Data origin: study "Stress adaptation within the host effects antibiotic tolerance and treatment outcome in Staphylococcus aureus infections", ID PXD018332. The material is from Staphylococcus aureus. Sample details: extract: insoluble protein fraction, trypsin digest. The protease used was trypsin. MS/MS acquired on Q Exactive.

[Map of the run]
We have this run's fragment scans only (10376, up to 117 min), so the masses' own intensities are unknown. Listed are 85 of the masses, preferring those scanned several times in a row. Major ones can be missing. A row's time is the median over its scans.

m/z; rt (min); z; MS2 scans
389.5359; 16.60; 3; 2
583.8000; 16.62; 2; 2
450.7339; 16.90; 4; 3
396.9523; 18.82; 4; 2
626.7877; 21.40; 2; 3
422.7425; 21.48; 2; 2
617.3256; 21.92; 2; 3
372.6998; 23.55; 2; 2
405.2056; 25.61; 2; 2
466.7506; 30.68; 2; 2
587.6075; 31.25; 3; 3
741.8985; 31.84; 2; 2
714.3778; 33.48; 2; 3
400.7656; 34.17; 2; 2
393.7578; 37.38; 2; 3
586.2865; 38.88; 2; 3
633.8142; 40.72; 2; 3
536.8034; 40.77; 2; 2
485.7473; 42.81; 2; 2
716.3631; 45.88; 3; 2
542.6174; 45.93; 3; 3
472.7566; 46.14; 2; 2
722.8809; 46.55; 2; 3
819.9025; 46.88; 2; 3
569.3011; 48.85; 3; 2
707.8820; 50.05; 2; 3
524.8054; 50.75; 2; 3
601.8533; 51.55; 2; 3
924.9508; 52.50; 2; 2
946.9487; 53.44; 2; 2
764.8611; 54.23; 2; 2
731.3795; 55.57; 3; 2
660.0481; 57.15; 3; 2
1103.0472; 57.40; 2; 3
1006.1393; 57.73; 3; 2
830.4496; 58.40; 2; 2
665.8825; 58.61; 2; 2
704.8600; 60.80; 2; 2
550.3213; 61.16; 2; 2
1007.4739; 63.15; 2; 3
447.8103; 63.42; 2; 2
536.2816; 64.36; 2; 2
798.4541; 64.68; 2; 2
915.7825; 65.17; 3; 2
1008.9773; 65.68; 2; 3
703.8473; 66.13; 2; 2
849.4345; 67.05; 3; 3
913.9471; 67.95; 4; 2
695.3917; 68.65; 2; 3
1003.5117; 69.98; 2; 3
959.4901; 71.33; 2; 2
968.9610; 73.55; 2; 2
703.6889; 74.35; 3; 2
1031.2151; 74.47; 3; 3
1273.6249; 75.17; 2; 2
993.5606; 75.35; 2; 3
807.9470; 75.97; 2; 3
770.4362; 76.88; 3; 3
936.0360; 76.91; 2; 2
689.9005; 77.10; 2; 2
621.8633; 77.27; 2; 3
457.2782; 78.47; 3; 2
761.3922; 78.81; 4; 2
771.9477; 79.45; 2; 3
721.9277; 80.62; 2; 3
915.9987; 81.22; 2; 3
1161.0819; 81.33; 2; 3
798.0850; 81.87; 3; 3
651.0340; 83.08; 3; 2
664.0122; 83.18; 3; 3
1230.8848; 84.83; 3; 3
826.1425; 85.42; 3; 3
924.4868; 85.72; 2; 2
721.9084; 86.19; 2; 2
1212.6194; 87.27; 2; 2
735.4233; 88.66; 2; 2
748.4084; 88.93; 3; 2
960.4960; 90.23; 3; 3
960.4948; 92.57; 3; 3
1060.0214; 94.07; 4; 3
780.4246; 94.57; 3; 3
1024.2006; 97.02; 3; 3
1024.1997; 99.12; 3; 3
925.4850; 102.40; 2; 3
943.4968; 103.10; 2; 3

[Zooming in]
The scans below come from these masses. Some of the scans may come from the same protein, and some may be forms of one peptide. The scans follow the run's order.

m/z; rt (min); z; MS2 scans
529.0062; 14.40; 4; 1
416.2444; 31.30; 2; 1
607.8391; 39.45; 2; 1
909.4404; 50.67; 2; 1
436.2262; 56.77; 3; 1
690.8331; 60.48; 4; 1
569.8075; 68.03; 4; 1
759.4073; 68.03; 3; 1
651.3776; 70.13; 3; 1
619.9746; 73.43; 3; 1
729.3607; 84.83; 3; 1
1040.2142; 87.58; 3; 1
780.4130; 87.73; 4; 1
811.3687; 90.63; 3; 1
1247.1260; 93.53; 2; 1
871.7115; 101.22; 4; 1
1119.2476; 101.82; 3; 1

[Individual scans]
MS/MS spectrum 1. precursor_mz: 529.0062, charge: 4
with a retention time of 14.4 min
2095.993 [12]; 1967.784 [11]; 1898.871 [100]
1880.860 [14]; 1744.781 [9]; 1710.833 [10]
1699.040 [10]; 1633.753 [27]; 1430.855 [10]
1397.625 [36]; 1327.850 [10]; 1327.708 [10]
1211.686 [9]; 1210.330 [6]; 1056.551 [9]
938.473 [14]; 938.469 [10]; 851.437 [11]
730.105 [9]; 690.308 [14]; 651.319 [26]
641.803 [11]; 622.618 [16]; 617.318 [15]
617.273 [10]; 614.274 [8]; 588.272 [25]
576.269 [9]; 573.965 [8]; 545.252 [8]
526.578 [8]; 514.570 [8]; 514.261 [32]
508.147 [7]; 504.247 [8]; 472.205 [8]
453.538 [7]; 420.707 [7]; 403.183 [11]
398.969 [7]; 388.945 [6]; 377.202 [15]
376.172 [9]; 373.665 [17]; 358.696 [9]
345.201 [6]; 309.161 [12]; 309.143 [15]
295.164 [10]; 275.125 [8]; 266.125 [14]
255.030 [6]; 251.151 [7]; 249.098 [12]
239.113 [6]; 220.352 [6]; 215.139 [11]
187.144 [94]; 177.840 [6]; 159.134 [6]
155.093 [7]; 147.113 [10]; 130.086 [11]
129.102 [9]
Annotated peaks: 129.10 [y1-H2O], 130.09 [y1-NH3], 147.11 [y1], 187.14 [a2], 215.14 [b2], 239.11 [HT internal], 251.15 [IH internal], 266.13 [HQ internal], 275.13 [HH internal], 309.16 [b5++], 358.70 [b6++], 376.17 [HHT internal], 377.20 [y3], 403.18 [HQH internal], 514.26 [y4], 545.25 [y14+++], 588.27 [b10++], 617.32 [b5], 641.80 [y11++], 651.32 [y5], 690.31 [y12-H2O++], 851.44 [y7], 938.47 [y8], 1397.63 [y12], 1633.75 [y14], 1744.78 [y15-NH3], 1880.86 [y16-H2O], 1898.87 [y16]
Best match: TIHQHVDESQSSLHHTEK
Posterior probability: 0.50
Next best: TIHQHVDESQSSIHHTEK 0.50
Leucine and isoleucine cannot be told apart here.
From: Sensor protein kinase HptS (hptS, Q99WZ9)

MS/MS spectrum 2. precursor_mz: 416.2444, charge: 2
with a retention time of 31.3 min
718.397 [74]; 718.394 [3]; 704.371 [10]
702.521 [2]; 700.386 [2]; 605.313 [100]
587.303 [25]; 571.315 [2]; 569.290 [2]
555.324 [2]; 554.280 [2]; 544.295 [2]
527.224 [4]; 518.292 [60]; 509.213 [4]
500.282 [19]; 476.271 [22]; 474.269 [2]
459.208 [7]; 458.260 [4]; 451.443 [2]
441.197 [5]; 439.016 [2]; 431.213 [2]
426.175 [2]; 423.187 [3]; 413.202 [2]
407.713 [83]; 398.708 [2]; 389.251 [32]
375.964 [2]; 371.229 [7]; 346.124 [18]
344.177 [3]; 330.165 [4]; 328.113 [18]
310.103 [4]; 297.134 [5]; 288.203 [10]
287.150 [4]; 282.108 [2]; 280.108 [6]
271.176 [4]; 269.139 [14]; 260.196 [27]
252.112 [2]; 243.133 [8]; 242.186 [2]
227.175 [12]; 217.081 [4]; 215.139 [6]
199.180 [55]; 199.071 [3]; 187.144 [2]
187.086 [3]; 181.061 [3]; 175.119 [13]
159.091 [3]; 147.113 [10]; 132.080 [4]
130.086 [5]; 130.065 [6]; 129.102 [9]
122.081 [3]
Annotated peaks: 129.10 [y1-H2O], 130.09 [y1-NH3], 147.11 [y1], 199.07 [ES-H2O internal], 199.18 [a2], 215.14 [IE-CO internal], 217.08 [ES internal], 227.18 [b2], 242.19 [y2-H2O], 243.13 [IE internal], 260.20 [y2], 328.11 [EES-H2O internal], 330.17 [ESI internal], 346.12 [EES internal], 458.26 [y4-H2O], 459.21 [IEES internal], 476.27 [y4], 554.28 [b5-H2O], 587.30 [y5-H2O], 605.31 [y5], 700.39 [y6-H2O], 718.40 [y6]
Best match: LIEESIK
Posterior probability: 0.99
From: SCCmec staphylococcal cassette region, isolate CMFT246 (M1XGP6)

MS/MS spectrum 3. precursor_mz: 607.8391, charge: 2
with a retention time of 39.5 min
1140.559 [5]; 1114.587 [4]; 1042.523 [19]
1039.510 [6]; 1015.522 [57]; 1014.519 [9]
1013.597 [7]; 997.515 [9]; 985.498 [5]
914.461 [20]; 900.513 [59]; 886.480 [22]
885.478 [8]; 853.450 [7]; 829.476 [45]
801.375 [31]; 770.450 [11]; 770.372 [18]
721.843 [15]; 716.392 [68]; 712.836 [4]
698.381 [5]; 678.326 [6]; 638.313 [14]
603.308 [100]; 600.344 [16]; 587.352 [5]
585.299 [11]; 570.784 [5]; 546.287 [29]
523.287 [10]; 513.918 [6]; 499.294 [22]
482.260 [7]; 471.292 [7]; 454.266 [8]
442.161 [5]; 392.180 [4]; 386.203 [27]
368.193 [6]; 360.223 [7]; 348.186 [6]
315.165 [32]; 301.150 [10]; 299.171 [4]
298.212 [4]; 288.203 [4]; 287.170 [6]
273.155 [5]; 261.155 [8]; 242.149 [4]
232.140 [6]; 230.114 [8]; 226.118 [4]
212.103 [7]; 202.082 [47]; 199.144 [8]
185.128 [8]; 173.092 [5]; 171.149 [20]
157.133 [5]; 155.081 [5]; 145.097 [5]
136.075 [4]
Annotated peaks: 155.08 [GP internal], 202.08 [b2], 273.16 [y3-H2O], 287.17 [a3], 298.21 [IAL internal], 299.17 [NIA internal], 315.17 [b3], 348.19 [y4], 368.19 [b4-H2O], 386.20 [b4], 482.26 [b5-NH3], 546.29 [y6], 585.30 [y7-H2O], 603.31 [y7], 698.38 [y8-H2O], 716.39 [y8], 829.48 [y9], 900.51 [y10], 1013.60 [y11]
Best match: SNIALIGPTGSGK
Posterior probability: 0.99
From: ATP-dependent Clp protease ATP-binding subunit ClpX (clpX, P63789)
Likely co-fragmented peptide: ALVPSGASTGEHEAVELR, charge 3, m/z 608.31; its peaks: 185.13 [b2], 288.20 [y2], 587.35 [y5], 853.45 [y7], 1039.51 [y9], 1140.56 [y10]

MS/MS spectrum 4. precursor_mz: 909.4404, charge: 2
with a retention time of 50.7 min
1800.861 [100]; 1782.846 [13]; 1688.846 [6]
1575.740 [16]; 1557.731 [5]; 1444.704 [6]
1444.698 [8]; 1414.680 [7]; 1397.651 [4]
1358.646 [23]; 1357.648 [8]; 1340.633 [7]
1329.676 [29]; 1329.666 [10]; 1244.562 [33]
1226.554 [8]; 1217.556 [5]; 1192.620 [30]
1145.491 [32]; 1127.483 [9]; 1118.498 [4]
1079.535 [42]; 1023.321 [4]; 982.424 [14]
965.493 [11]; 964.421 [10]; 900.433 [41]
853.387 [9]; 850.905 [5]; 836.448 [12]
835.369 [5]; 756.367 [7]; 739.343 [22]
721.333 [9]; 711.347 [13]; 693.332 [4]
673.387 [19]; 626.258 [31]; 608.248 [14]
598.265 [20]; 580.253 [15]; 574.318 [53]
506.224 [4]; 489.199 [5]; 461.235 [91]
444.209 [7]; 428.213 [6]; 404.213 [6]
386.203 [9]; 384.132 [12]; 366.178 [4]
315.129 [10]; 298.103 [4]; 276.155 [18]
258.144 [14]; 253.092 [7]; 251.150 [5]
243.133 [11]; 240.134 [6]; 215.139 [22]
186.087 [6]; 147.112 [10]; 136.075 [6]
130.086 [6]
Annotated peaks: 130.09 [y1-NH3], 136.08 [immonium Y], 147.11 [y1], 186.09 [GQ internal], 215.14 [a2], 243.13 [b2], 251.15 [HL internal], 253.09 [DH internal], 258.14 [y2-H2O], 276.16 [y2], 315.13 [GQE internal], 366.18 [DHL internal], 384.13 [MDH internal], 386.20 [y3-H2O], 404.21 [y3], 428.21 [IGQE internal], 444.21 [y4-NH3], 461.24 [y4], 489.20 [b4], 506.22 [NEYV internal], 574.32 [y5], 598.27 [a5], 608.25 [b5-H2O], 626.26 [b5], 673.39 [y6], 711.35 [a6], 721.33 [b6-H2O], 739.34 [b6], 835.37 [b7-H2O], 836.45 [y7], 853.39 [b7], 900.43 [precursor-H2O++], 964.42 [b8-H2O], 965.49 [y8], 982.42 [b8], 1079.54 [y9], 1127.48 [b9-H2O], 1145.49 [b9], 1192.62 [y10], 1226.55 [b10-H2O], 1244.56 [b10], 1329.68 [y11], 1357.65 [b11], 1444.70 [y12], 1557.73 [y13-H2O], 1575.74 [y13]
Best match: EIMDHLNEYVIGQEK
Posterior probability: 0.99
From: ATP-dependent Clp protease ATP-binding subunit ClpX (clpX, P63789)

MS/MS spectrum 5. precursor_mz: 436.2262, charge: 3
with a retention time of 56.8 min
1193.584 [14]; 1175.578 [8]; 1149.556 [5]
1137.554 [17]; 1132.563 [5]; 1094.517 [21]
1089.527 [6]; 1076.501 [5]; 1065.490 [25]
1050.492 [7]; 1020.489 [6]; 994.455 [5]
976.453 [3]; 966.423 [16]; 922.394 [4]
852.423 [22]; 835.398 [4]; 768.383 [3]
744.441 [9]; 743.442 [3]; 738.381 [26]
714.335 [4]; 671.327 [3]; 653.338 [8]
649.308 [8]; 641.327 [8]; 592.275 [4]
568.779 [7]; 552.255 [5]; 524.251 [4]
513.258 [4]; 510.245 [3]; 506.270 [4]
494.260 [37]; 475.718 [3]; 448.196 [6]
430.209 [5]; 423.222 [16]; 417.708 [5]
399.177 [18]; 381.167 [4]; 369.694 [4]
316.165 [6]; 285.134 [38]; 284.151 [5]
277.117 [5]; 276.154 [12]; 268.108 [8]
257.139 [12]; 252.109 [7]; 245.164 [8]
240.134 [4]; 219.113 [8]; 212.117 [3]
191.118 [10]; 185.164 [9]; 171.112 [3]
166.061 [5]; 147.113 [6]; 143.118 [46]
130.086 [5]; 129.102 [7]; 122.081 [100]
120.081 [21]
Annotated peaks: 120.08 [immonium F], 129.10 [y1-H2O], 130.09 [y1-NH3], 143.12 [a2], 147.11 [y1], 171.11 [b2], 212.12 [y3++], 276.15 [y2], 316.17 [PFA internal], 369.69 [y6++], 399.18 [FHN internal], 417.71 [y7-H2O++], 423.22 [y3], 430.21 [NPFA internal], 494.26 [y4], 552.26 [b5-NH3], 568.78 [y9++], 592.28 [PFAFE internal], 641.33 [y5], 649.31 [b6-NH3], 738.38 [y6], 835.40 [y7-NH3], 852.42 [y7]
Best match: GIFHNPFAFEK
Posterior probability: 0.99
From: tRNA-dihydrouridine synthase (TMSFP482_00430, A0A5S9I2M5)

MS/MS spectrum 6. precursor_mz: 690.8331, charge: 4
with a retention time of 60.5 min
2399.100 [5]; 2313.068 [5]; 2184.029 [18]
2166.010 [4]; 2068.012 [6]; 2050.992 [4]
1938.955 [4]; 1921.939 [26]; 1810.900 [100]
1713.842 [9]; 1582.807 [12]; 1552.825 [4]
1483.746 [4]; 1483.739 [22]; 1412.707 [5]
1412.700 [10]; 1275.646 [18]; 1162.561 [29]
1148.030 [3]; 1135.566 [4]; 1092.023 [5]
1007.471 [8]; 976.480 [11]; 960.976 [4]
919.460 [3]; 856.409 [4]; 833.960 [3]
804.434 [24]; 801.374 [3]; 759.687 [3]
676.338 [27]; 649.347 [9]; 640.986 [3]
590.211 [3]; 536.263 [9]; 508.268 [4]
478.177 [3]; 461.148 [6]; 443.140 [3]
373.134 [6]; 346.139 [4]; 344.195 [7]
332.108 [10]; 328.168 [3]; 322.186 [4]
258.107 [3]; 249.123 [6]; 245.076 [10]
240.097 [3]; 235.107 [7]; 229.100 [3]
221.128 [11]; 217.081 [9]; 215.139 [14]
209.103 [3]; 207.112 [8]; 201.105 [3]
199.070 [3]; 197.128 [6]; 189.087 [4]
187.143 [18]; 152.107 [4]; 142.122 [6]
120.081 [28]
Annotated peaks: 120.08 [immonium F], 187.14 [a2], 189.09 [SE-CO internal], 197.13 [b2-H2O], 199.07 [SE-H2O internal], 201.11 [PM-CO internal], 207.11 [FS-CO internal], 209.10 [AH internal], 215.14 [b2], 217.08 [SE internal], 221.13 [TF-CO internal], 229.10 [PM internal], 235.11 [FS internal], 240.10 [EQ-H2O internal], 245.08 [ED internal], 249.12 [TF internal], 258.11 [EQ internal], 322.19 [y2], 328.17 [PMV internal], 332.11 [SED internal], 344.20 [b3-H2O], 373.13 [DEQ internal], 461.15 [SEDE internal], 508.27 [AHIW internal], 536.26 [PMVAH internal], 649.35 [PMVAHI internal], 676.34 [y5], 804.43 [y6], 919.46 [y7], 960.98 [y16-H2O++], 976.48 [y8], 1092.02 [y18++], 1148.03 [y19-NH3++], 1162.56 [y9], 1275.65 [y10], 1412.71 [y11], 1483.75 [y12], 1582.81 [y13], 1713.84 [y14], 1810.90 [y15], 1921.94 [y16-NH3], 1938.96 [y16], 2050.99 [y17-NH3], 2068.01 [y17], 2166.01 [y18-NH3], 2399.10 [y20]
Best match: LTFSEDEQPMVAHIWGDKPEQFR
Posterior probability: 0.99
From: tRNA-dihydrouridine synthase (TMSFP482_00430, A0A5S9I2M5)

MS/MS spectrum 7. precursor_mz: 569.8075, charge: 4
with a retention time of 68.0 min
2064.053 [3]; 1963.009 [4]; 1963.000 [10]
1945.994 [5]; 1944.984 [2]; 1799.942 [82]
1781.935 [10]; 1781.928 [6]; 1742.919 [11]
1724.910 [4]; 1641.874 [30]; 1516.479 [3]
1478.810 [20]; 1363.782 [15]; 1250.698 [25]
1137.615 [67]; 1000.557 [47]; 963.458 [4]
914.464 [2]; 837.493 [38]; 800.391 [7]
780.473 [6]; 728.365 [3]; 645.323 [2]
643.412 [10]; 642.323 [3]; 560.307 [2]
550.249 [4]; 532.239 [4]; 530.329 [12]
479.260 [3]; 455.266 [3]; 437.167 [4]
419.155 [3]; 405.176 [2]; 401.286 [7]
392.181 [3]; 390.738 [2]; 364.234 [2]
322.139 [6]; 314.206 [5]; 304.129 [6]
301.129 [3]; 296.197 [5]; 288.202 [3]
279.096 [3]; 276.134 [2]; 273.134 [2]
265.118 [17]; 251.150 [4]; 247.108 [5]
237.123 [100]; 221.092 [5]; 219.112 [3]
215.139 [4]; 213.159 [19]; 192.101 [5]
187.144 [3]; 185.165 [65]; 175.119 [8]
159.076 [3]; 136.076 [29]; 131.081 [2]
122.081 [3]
Annotated peaks: 131.08 [GT-CO internal], 136.08 [immonium Y], 159.08 [GT internal], 175.12 [y1], 185.17 [a2], 187.14 [IT-CO internal], 213.16 [b2], 215.14 [IT internal], 221.09 [YG internal], 237.12 [TY-CO internal], 247.11 [TY-H2O internal], 251.15 [LH internal], 265.12 [TY internal], 273.13 [HY-CO internal], 279.10 [YD internal], 288.20 [y2], 296.20 [b3-H2O], 301.13 [HY internal], 304.13 [TYG-H2O internal], 314.21 [b3], 322.14 [TYG internal], 364.23 [LLH internal], 390.74 [y6++], 392.18 [YDL internal], 401.29 [y3], 437.17 [GTYD internal], 455.27 [y11+++], 479.26 [DLLH internal], 530.33 [y4], 560.31 [y9-H2O++], 643.41 [y5], 780.47 [y6], 837.49 [y7], 1000.56 [y8], 1137.62 [y9], 1250.70 [y10], 1363.78 [y11], 1478.81 [y12], 1641.87 [y13], 1724.91 [y14-H2O], 1742.92 [y14], 1781.94 [y15-H2O], 1799.94 [y15], 1944.98 [y16-H2O], 1945.99 [y16-NH3], 1963.01 [y16], 2064.05 [y17]
Best match: VITYGTYDLLHYGHIELLR
Posterior probability: 0.99
From: Glycerol-3-phosphate cytidylyltransferase (tagD, O05155)

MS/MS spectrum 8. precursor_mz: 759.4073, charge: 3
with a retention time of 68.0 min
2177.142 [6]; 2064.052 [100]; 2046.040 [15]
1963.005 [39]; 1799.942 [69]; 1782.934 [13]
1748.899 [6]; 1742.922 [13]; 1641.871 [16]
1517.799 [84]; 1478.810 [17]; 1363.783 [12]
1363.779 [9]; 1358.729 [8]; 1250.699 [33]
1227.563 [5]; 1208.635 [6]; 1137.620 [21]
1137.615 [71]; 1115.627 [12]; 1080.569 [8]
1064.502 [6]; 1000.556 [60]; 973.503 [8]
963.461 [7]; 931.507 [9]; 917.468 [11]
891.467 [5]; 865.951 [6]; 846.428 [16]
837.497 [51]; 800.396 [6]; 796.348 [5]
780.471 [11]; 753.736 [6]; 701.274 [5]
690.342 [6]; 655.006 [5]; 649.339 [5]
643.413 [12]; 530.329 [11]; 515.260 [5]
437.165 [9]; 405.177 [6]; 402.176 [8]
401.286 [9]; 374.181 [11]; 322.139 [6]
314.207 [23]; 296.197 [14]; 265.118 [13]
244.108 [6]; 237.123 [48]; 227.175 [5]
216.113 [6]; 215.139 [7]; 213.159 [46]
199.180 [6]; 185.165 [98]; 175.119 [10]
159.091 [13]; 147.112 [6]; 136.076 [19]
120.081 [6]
The same neutral mass as scan 7, in a different charge state and at about the same time. Recurring here: scan 7's y10, y11, y12, y13, y14, y15, y16 and y17.
Annotated peaks: 136.08 [immonium Y], 175.12 [y1], 185.17 [a2], 199.18 [LL-CO internal], 213.16 [b2], 215.14 [IT internal], 227.18 [LL internal], 237.12 [TY-CO internal], 265.12 [TY internal], 296.20 [b3-H2O], 314.21 [b3], 322.14 [TYG internal], 401.29 [y3], 437.17 [GTYD internal], 530.33 [y4], 643.41 [y5], 655.01 [y16+++], 753.74 [precursor-NH3+++], 780.47 [y6], 837.50 [y7], 891.47 [y15-H2O++], 1000.56 [y8], 1137.62 [y9], 1250.70 [y10], 1363.78 [y11], 1478.81 [y12], 1641.87 [y13], 1742.92 [y14], 1799.94 [y15], 1963.01 [y16], 2046.04 [y17-H2O], 2064.05 [y17], 2177.14 [y18]
Best match: VITYGTYDLLHYGHIELLR
Posterior probability: 0.99
From: Glycerol-3-phosphate cytidylyltransferase (tagD, O05155)

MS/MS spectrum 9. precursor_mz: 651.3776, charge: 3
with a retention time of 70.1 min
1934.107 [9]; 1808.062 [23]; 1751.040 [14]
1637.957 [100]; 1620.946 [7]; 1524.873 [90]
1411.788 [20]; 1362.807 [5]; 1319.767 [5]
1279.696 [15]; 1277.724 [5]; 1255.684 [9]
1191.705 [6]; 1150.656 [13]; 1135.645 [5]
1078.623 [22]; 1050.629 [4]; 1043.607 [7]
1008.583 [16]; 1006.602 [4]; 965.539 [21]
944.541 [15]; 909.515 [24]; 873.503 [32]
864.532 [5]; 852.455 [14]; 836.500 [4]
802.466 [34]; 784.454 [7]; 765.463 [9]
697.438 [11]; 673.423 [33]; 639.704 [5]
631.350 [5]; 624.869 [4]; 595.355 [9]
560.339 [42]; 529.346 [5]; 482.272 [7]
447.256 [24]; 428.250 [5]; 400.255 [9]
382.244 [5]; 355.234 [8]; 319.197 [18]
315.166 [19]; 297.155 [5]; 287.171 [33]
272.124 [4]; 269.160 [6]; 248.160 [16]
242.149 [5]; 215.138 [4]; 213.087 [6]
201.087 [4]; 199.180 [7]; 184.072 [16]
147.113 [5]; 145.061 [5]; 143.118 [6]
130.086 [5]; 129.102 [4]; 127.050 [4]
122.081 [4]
Annotated peaks: 127.05 [b2-H2O], 129.10 [y1-H2O], 130.09 [y1-NH3], 145.06 [b2], 147.11 [y1], 184.07 [b3-H2O], 201.09 [AE internal], 213.09 [PD internal], 242.15 [IQ internal], 248.16 [y2], 272.12 [AAE internal], 287.17 [a4], 297.16 [b4-H2O], 315.17 [b4], 319.20 [y3], 355.23 [IIQ internal], 400.26 [a5], 428.25 [b5], 447.26 [y4], 482.27 [LRPD internal], 560.34 [y5], 631.35 [b13-H2O++], 673.42 [y6], 697.44 [b7], 784.45 [y7-H2O], 802.47 [y7], 873.50 [y8], 909.52 [b9], 944.54 [y9], 1008.58 [b10], 1043.61 [y10], 1150.66 [b12], 1255.68 [y12], 1279.70 [b13], 1411.79 [y13], 1524.87 [y14], 1637.96 [y15], 1751.04 [y16], 1808.06 [y17]
Best match: GSGLILRPDVAAEIIQATK
Posterior probability: 0.99
From: tRNA-dihydrouridine synthase (TMSFP482_00430, A0A5S9I2M5)

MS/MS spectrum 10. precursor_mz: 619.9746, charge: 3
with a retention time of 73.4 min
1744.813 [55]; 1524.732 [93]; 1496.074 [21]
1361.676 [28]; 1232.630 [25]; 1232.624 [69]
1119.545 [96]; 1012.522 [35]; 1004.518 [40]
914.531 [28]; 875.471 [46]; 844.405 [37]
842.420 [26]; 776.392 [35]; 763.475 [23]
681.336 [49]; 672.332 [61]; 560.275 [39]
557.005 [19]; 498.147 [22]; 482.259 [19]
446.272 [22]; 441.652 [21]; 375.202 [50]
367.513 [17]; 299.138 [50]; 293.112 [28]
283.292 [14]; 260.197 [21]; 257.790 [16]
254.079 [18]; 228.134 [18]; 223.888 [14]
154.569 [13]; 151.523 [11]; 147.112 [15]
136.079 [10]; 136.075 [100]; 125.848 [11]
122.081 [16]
Annotated peaks: 136.08 [immonium Y], 147.11 [y1], 260.20 [y2], 293.11 [YE internal], 446.27 [y3], 560.28 [y8++], 672.33 [y10-H2O++], 681.34 [y10++], 844.41 [y12++], 875.47 [y6], 1004.52 [y7], 1119.55 [y8], 1232.63 [y9], 1361.68 [y10], 1524.73 [y11], 1744.81 [y13]
Best match: LGYYEIDEWKDWLK
Posterior probability: 0.99
From: tRNA-dihydrouridine synthase (TMSFP482_00430, A0A5S9I2M5)

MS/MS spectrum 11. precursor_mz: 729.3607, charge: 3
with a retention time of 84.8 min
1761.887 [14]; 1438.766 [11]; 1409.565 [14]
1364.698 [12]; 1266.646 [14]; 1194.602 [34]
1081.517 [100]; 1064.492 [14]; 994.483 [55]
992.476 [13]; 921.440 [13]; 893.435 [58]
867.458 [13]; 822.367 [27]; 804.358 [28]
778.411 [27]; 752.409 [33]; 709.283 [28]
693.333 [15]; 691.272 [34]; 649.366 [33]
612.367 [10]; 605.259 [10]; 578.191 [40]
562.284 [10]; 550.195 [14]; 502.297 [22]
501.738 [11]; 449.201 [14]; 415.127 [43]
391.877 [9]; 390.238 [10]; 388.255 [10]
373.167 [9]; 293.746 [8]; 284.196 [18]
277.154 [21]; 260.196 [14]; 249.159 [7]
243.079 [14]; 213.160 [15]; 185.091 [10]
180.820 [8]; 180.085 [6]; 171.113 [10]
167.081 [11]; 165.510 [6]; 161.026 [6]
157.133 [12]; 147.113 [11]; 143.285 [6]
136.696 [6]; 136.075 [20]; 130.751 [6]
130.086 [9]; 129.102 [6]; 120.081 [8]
Annotated peaks: 120.08 [immonium F], 129.10 [y1-H2O], 130.09 [y1-NH3], 136.08 [immonium Y], 147.11 [y1], 171.11 [VA internal], 213.16 [IV internal], 243.08 [b2-H2O], 249.16 [YL-CO internal], 260.20 [y2], 277.15 [YL internal], 284.20 [IVA internal], 388.26 [y3], 390.24 [YLI internal], 415.13 [b4-H2O], 449.20 [GDYL internal], 502.30 [y4], 578.19 [b5-H2O], 649.37 [y5], 691.27 [b6-H2O], 709.28 [b6], 778.41 [y6], 804.36 [b7-H2O], 822.37 [b7], 893.44 [y7], 921.44 [b8], 992.48 [b9], 994.48 [y8], 1064.49 [y9-NH3], 1081.52 [y9], 1194.60 [y10], 1364.70 [y12]
Best match: EMGDYLIVALSTDEFNQIK
Posterior probability: 0.99
From: Glycerol-3-phosphate cytidylyltransferase (tagD, O05155)

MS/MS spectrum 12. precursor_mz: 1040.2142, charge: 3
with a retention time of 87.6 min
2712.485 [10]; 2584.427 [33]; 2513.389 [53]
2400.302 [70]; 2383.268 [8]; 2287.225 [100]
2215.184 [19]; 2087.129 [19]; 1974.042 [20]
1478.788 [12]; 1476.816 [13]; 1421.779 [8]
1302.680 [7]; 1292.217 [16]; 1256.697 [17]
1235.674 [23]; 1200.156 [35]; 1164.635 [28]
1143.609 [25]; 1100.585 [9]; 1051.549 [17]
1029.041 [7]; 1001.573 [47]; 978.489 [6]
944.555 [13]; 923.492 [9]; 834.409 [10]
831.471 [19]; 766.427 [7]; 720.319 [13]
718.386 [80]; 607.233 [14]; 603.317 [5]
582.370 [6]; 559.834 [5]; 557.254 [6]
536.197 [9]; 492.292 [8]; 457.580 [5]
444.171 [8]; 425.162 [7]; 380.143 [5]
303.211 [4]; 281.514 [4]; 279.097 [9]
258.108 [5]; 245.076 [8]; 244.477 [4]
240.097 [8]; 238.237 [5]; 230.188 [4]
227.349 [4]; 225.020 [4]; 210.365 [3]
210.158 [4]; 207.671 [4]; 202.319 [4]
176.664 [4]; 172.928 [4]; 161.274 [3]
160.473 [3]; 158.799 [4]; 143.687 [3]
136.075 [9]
Annotated peaks: 136.08 [immonium Y], 240.10 [EQ-H2O internal], 245.08 [DE internal], 258.11 [EQ internal], 279.10 [b2], 380.14 [a3], 444.17 [DEQA internal], 492.29 [y4], 536.20 [b4], 607.23 [b5], 718.39 [y6], 720.32 [b6], 831.47 [y7], 944.56 [y8], 1001.57 [y9], 1143.61 [y20++], 1164.64 [y10], 1200.16 [y21++], 1235.67 [y11], 1256.70 [y22++], 1292.22 [y23++], 1476.82 [y13], 1974.04 [y17], 2087.13 [y18], 2215.18 [y19]
Best match: YDEQALLAQIRPEDLQAYGLIPEFIGR
Posterior probability: 0.99
From: ATP-dependent Clp protease ATP-binding subunit ClpX (clpX, P63789)

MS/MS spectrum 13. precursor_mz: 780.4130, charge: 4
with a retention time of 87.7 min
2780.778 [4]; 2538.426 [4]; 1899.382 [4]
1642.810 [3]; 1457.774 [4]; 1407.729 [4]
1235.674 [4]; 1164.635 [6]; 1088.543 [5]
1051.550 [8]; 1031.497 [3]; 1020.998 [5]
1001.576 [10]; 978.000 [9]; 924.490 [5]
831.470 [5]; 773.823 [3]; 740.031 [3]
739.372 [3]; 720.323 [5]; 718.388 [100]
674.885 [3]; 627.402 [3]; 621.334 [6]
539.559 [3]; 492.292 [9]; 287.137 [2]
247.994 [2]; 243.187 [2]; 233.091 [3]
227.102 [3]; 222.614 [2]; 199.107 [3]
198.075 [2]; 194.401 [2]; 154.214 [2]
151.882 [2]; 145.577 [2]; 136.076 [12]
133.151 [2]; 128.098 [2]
The same neutral mass as scan 12, at another charge and at about the same time. Shared peaks include that scan's b6, y4, y6, y7, y9, y10 and y11.
Annotated peaks: 136.08 [immonium Y], 199.11 [PE-CO internal], 227.10 [PE internal], 492.29 [y4], 621.33 [y5], 718.39 [y6], 720.32 [b6], 831.47 [y7], 978.00 [b17++], 1001.58 [y9], 1164.64 [y10], 1235.67 [y11], 1642.81 [b14]
Best match: YDEQALLAQIRPEDLQAYGLIPEFIGR
Posterior probability: 0.90
From: ATP-dependent Clp protease ATP-binding subunit ClpX (clpX, P63789)

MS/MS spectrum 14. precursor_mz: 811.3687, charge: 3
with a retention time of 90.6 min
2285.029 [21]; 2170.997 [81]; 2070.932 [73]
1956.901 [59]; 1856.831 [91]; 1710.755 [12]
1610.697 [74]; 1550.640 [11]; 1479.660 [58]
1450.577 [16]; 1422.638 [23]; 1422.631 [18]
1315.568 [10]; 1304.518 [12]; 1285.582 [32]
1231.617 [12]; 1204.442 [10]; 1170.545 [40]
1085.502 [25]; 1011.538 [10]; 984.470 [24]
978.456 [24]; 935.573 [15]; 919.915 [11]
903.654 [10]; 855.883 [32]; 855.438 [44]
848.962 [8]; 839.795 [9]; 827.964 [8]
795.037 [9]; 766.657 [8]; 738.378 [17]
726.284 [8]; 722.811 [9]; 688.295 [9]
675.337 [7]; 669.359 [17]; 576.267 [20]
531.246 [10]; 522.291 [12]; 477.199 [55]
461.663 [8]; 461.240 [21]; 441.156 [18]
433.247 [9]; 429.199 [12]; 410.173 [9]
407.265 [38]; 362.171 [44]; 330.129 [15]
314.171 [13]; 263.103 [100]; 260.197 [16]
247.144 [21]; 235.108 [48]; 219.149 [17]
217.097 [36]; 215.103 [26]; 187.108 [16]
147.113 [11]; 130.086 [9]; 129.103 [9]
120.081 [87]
Annotated peaks: 120.08 [immonium F], 129.10 [y1-H2O], 130.09 [y1-NH3], 147.11 [y1], 187.11 [DV-CO internal], 215.10 [DV internal], 219.15 [VF-CO internal], 235.11 [a2], 247.14 [VF internal], 260.20 [y2], 263.10 [b2], 314.17 [VDV internal], 330.13 [DVD internal], 362.17 [b3], 407.27 [y3], 410.17 [FDF internal], 429.20 [DVDV internal], 441.16 [MGHD internal], 461.24 [VDVF internal], 477.20 [b4], 522.29 [y4], 576.27 [b5], 669.36 [y5], 919.92 [y15-H2O++], 978.46 [y16++], 984.47 [y8], 1085.50 [y18++], 1170.55 [y9], 1285.58 [y10], 1422.63 [y11], 1479.66 [y12], 1610.70 [y13], 1856.83 [y15], 2070.93 [y17], 2285.03 [y19]
Best match: FDVDVFVMGHDWEGEFDFLK
Posterior probability: 0.99
From: Glycerol-3-phosphate cytidylyltransferase (tagD, O05155)

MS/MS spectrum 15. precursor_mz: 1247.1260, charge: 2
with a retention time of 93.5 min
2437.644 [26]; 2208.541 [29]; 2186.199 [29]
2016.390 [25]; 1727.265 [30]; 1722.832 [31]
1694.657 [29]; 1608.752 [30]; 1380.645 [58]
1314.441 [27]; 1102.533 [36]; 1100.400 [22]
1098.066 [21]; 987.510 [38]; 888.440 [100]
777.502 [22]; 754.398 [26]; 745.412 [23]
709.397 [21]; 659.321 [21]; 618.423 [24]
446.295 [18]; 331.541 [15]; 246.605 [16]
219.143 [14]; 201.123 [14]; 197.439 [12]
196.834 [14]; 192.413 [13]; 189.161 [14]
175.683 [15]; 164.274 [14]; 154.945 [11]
Annotated peaks: 201.12 [b2], 659.32 [b6], 754.40 [b7-H2O], 888.44 [y8], 987.51 [y9], 1102.53 [y10], 1380.65 [y12], 1608.75 [y14]
Best match: SIIEESLIDIMFDVPSNENVTK
Posterior probability: 0.90
From: ATP-dependent Clp protease ATP-binding subunit ClpX (clpX, P63789)

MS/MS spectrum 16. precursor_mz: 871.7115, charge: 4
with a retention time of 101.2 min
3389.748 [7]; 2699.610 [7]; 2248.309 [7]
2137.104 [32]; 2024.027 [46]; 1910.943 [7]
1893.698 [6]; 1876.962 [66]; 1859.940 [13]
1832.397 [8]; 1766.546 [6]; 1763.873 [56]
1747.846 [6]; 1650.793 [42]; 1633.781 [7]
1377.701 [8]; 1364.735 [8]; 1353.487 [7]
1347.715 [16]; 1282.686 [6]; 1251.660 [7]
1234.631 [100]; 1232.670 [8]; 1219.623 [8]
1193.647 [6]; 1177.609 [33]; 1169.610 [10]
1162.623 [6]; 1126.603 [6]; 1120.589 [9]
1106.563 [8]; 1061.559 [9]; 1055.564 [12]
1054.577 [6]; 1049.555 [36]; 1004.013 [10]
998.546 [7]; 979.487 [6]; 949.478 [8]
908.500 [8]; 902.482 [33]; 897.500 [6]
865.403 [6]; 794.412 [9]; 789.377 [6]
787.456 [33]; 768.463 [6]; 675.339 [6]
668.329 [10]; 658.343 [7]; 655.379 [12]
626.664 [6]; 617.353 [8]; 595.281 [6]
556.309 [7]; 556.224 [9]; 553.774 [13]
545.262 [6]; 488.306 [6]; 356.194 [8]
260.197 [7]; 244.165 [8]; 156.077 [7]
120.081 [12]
Annotated peaks: 120.08 [immonium F], 260.20 [y2], 488.31 [y4], 545.26 [b9-NH3++], 553.77 [b9++], 617.35 [y5], 787.46 [y7], 865.40 [b7], 902.48 [y8], 1004.01 [b17-NH3++], 1049.56 [y9], 1120.59 [y10], 1177.61 [y11], 1219.62 [b10], 1234.63 [y12], 1347.72 [y13], 1377.70 [b25++], 1650.79 [b14], 1763.87 [b15], 1859.94 [b16-NH3], 1876.96 [b16], 2024.03 [b17], 2137.10 [b18]
Best match: KHPNQEMIQIDTTNILFILGGAFDGIEEVIK
Posterior probability: 0.99
From: ATP-dependent Clp protease ATP-binding subunit ClpX (clpX, P63789)

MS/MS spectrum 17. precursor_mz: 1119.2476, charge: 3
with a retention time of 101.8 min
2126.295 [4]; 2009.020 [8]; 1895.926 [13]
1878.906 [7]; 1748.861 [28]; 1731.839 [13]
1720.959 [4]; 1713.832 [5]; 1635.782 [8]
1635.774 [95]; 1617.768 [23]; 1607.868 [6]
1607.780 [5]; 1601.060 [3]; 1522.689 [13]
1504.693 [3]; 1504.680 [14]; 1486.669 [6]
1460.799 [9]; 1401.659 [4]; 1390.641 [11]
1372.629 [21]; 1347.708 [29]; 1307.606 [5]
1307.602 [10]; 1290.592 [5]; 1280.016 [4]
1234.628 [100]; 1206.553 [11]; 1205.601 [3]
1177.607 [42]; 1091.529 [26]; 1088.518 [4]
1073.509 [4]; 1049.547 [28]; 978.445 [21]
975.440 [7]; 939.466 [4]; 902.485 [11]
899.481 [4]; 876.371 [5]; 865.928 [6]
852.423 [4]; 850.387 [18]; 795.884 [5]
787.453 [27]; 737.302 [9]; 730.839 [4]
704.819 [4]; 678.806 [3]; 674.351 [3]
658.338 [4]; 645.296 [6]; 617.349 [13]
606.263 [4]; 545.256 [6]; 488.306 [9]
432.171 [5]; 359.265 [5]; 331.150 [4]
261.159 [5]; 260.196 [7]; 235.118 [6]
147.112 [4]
Against scan 16, this peptide measures about 128.10 Da lighter. Recurring here: scan 16's y4, y5, y7, y8, y9, y11, y12 and y13. Moved by the same mass: that scan's b7 to 737.30 (b6 here), b10 to 1091.53 (b9 here), b14 to 1522.69 (b13 here), b15 to 1635.78 (b14 here), b16 to 1748.86 (b15 here).
Annotated peaks: 147.11 [y1], 235.12 [b2], 260.20 [y2], 261.16 [LF internal], 331.15 [b3-H2O], 359.27 [y3], 432.17 [DTTN internal], 488.31 [y4], 606.26 [b5], 617.35 [y5], 645.30 [b11-H2O++], 737.30 [b6], 787.45 [y7], 850.39 [b7], 865.93 [b15-H2O++], 902.49 [y8], 939.47 [b16-H2O++], 978.45 [b8], 1049.55 [y9], 1073.51 [b9-H2O], 1091.53 [b9], 1177.61 [y11], 1206.55 [b10], 1234.63 [y12], 1307.61 [b11], 1347.71 [y13], 1390.64 [b12-H2O], 1460.80 [y14], 1504.68 [b13-H2O], 1522.69 [b13], 1607.78 [a14], 1607.87 [y15], 1617.77 [b14-H2O], 1635.78 [b14], 1720.96 [y16], 1731.84 [b15-NH3], 1748.86 [b15], 1878.91 [b16-NH3], 1895.93 [b16], 2009.02 [b17]
Best match: HPNQEMIQIDTTNILFILGGAFDGIEEVIK
Posterior probability: 0.99
From: ATP-dependent Clp protease ATP-binding subunit ClpX (clpX, P63789)

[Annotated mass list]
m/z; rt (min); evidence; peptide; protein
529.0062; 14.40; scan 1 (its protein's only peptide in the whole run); TIHQHVDESQSSLHHTEK (I or L uncertain); hptS (rests on one peptide)
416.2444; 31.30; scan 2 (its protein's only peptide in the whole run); LIEESIK; SCCmec staphylococcal cassette region, isolate CMFT246 (M1XGP6) (rests on one peptide)
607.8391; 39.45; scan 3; SNIALIGPTGSGK; clpX
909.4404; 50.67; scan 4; EIMDHLNEYVIGQEK; clpX
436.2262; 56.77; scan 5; GIFHNPFAFEK; tRNA-dihydrouridine synthase (A0A5S9I2M5)
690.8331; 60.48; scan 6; LTFSEDEQPMVAHIWGDKPEQFR; tRNA-dihydrouridine synthase (A0A5S9I2M5)
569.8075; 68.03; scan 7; VITYGTYDLLHYGHIELLR; tagD
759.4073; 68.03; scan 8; VITYGTYDLLHYGHIELLR; tagD
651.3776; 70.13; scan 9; GSGLILRPDVAAEIIQATK; tRNA-dihydrouridine synthase (A0A5S9I2M5)
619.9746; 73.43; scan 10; LGYYEIDEWKDWLK; tRNA-dihydrouridine synthase (A0A5S9I2M5)
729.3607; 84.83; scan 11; EMGDYLIVALSTDEFNQIK; tagD
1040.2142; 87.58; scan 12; YDEQALLAQIRPEDLQAYGLIPEFIGR; clpX
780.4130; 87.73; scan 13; YDEQALLAQIRPEDLQAYGLIPEFIGR; clpX
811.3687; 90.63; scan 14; FDVDVFVMGHDWEGEFDFLK; tagD
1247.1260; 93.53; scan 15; SIIEESLIDIMFDVPSNENVTK; clpX
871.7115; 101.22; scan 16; KHPNQEMIQIDTTNILFILGGAFDGIEEVIK; clpX
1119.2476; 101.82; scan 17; HPNQEMIQIDTTNILFILGGAFDGIEEVIK; clpX

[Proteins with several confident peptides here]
- Scans 3, 4, 12, 13, 15, 16 and 17: 6 peptides of ATP-dependent Clp protease ATP-binding subunit ClpX (clpX, P63789). These scans cover residues 66-80, 111-123, 227-257, 275-301 and 368-389 of its 420 residues.
- Scans 5, 6, 9 and 10: 4 peptides of tRNA-dihydrouridine synthase (TMSFP482_00430, A0A5S9I2M5). These scans cover residues 63-85, 116-134, 146-159 and 234-244 of its 328 residues.
- Scans 7, 8, 11 and 14: 3 peptides of Glycerol-3-phosphate cytidylyltransferase (tagD, O05155). These scans cover residues 4-22, 26-44 and 84-103 of its 132 residues.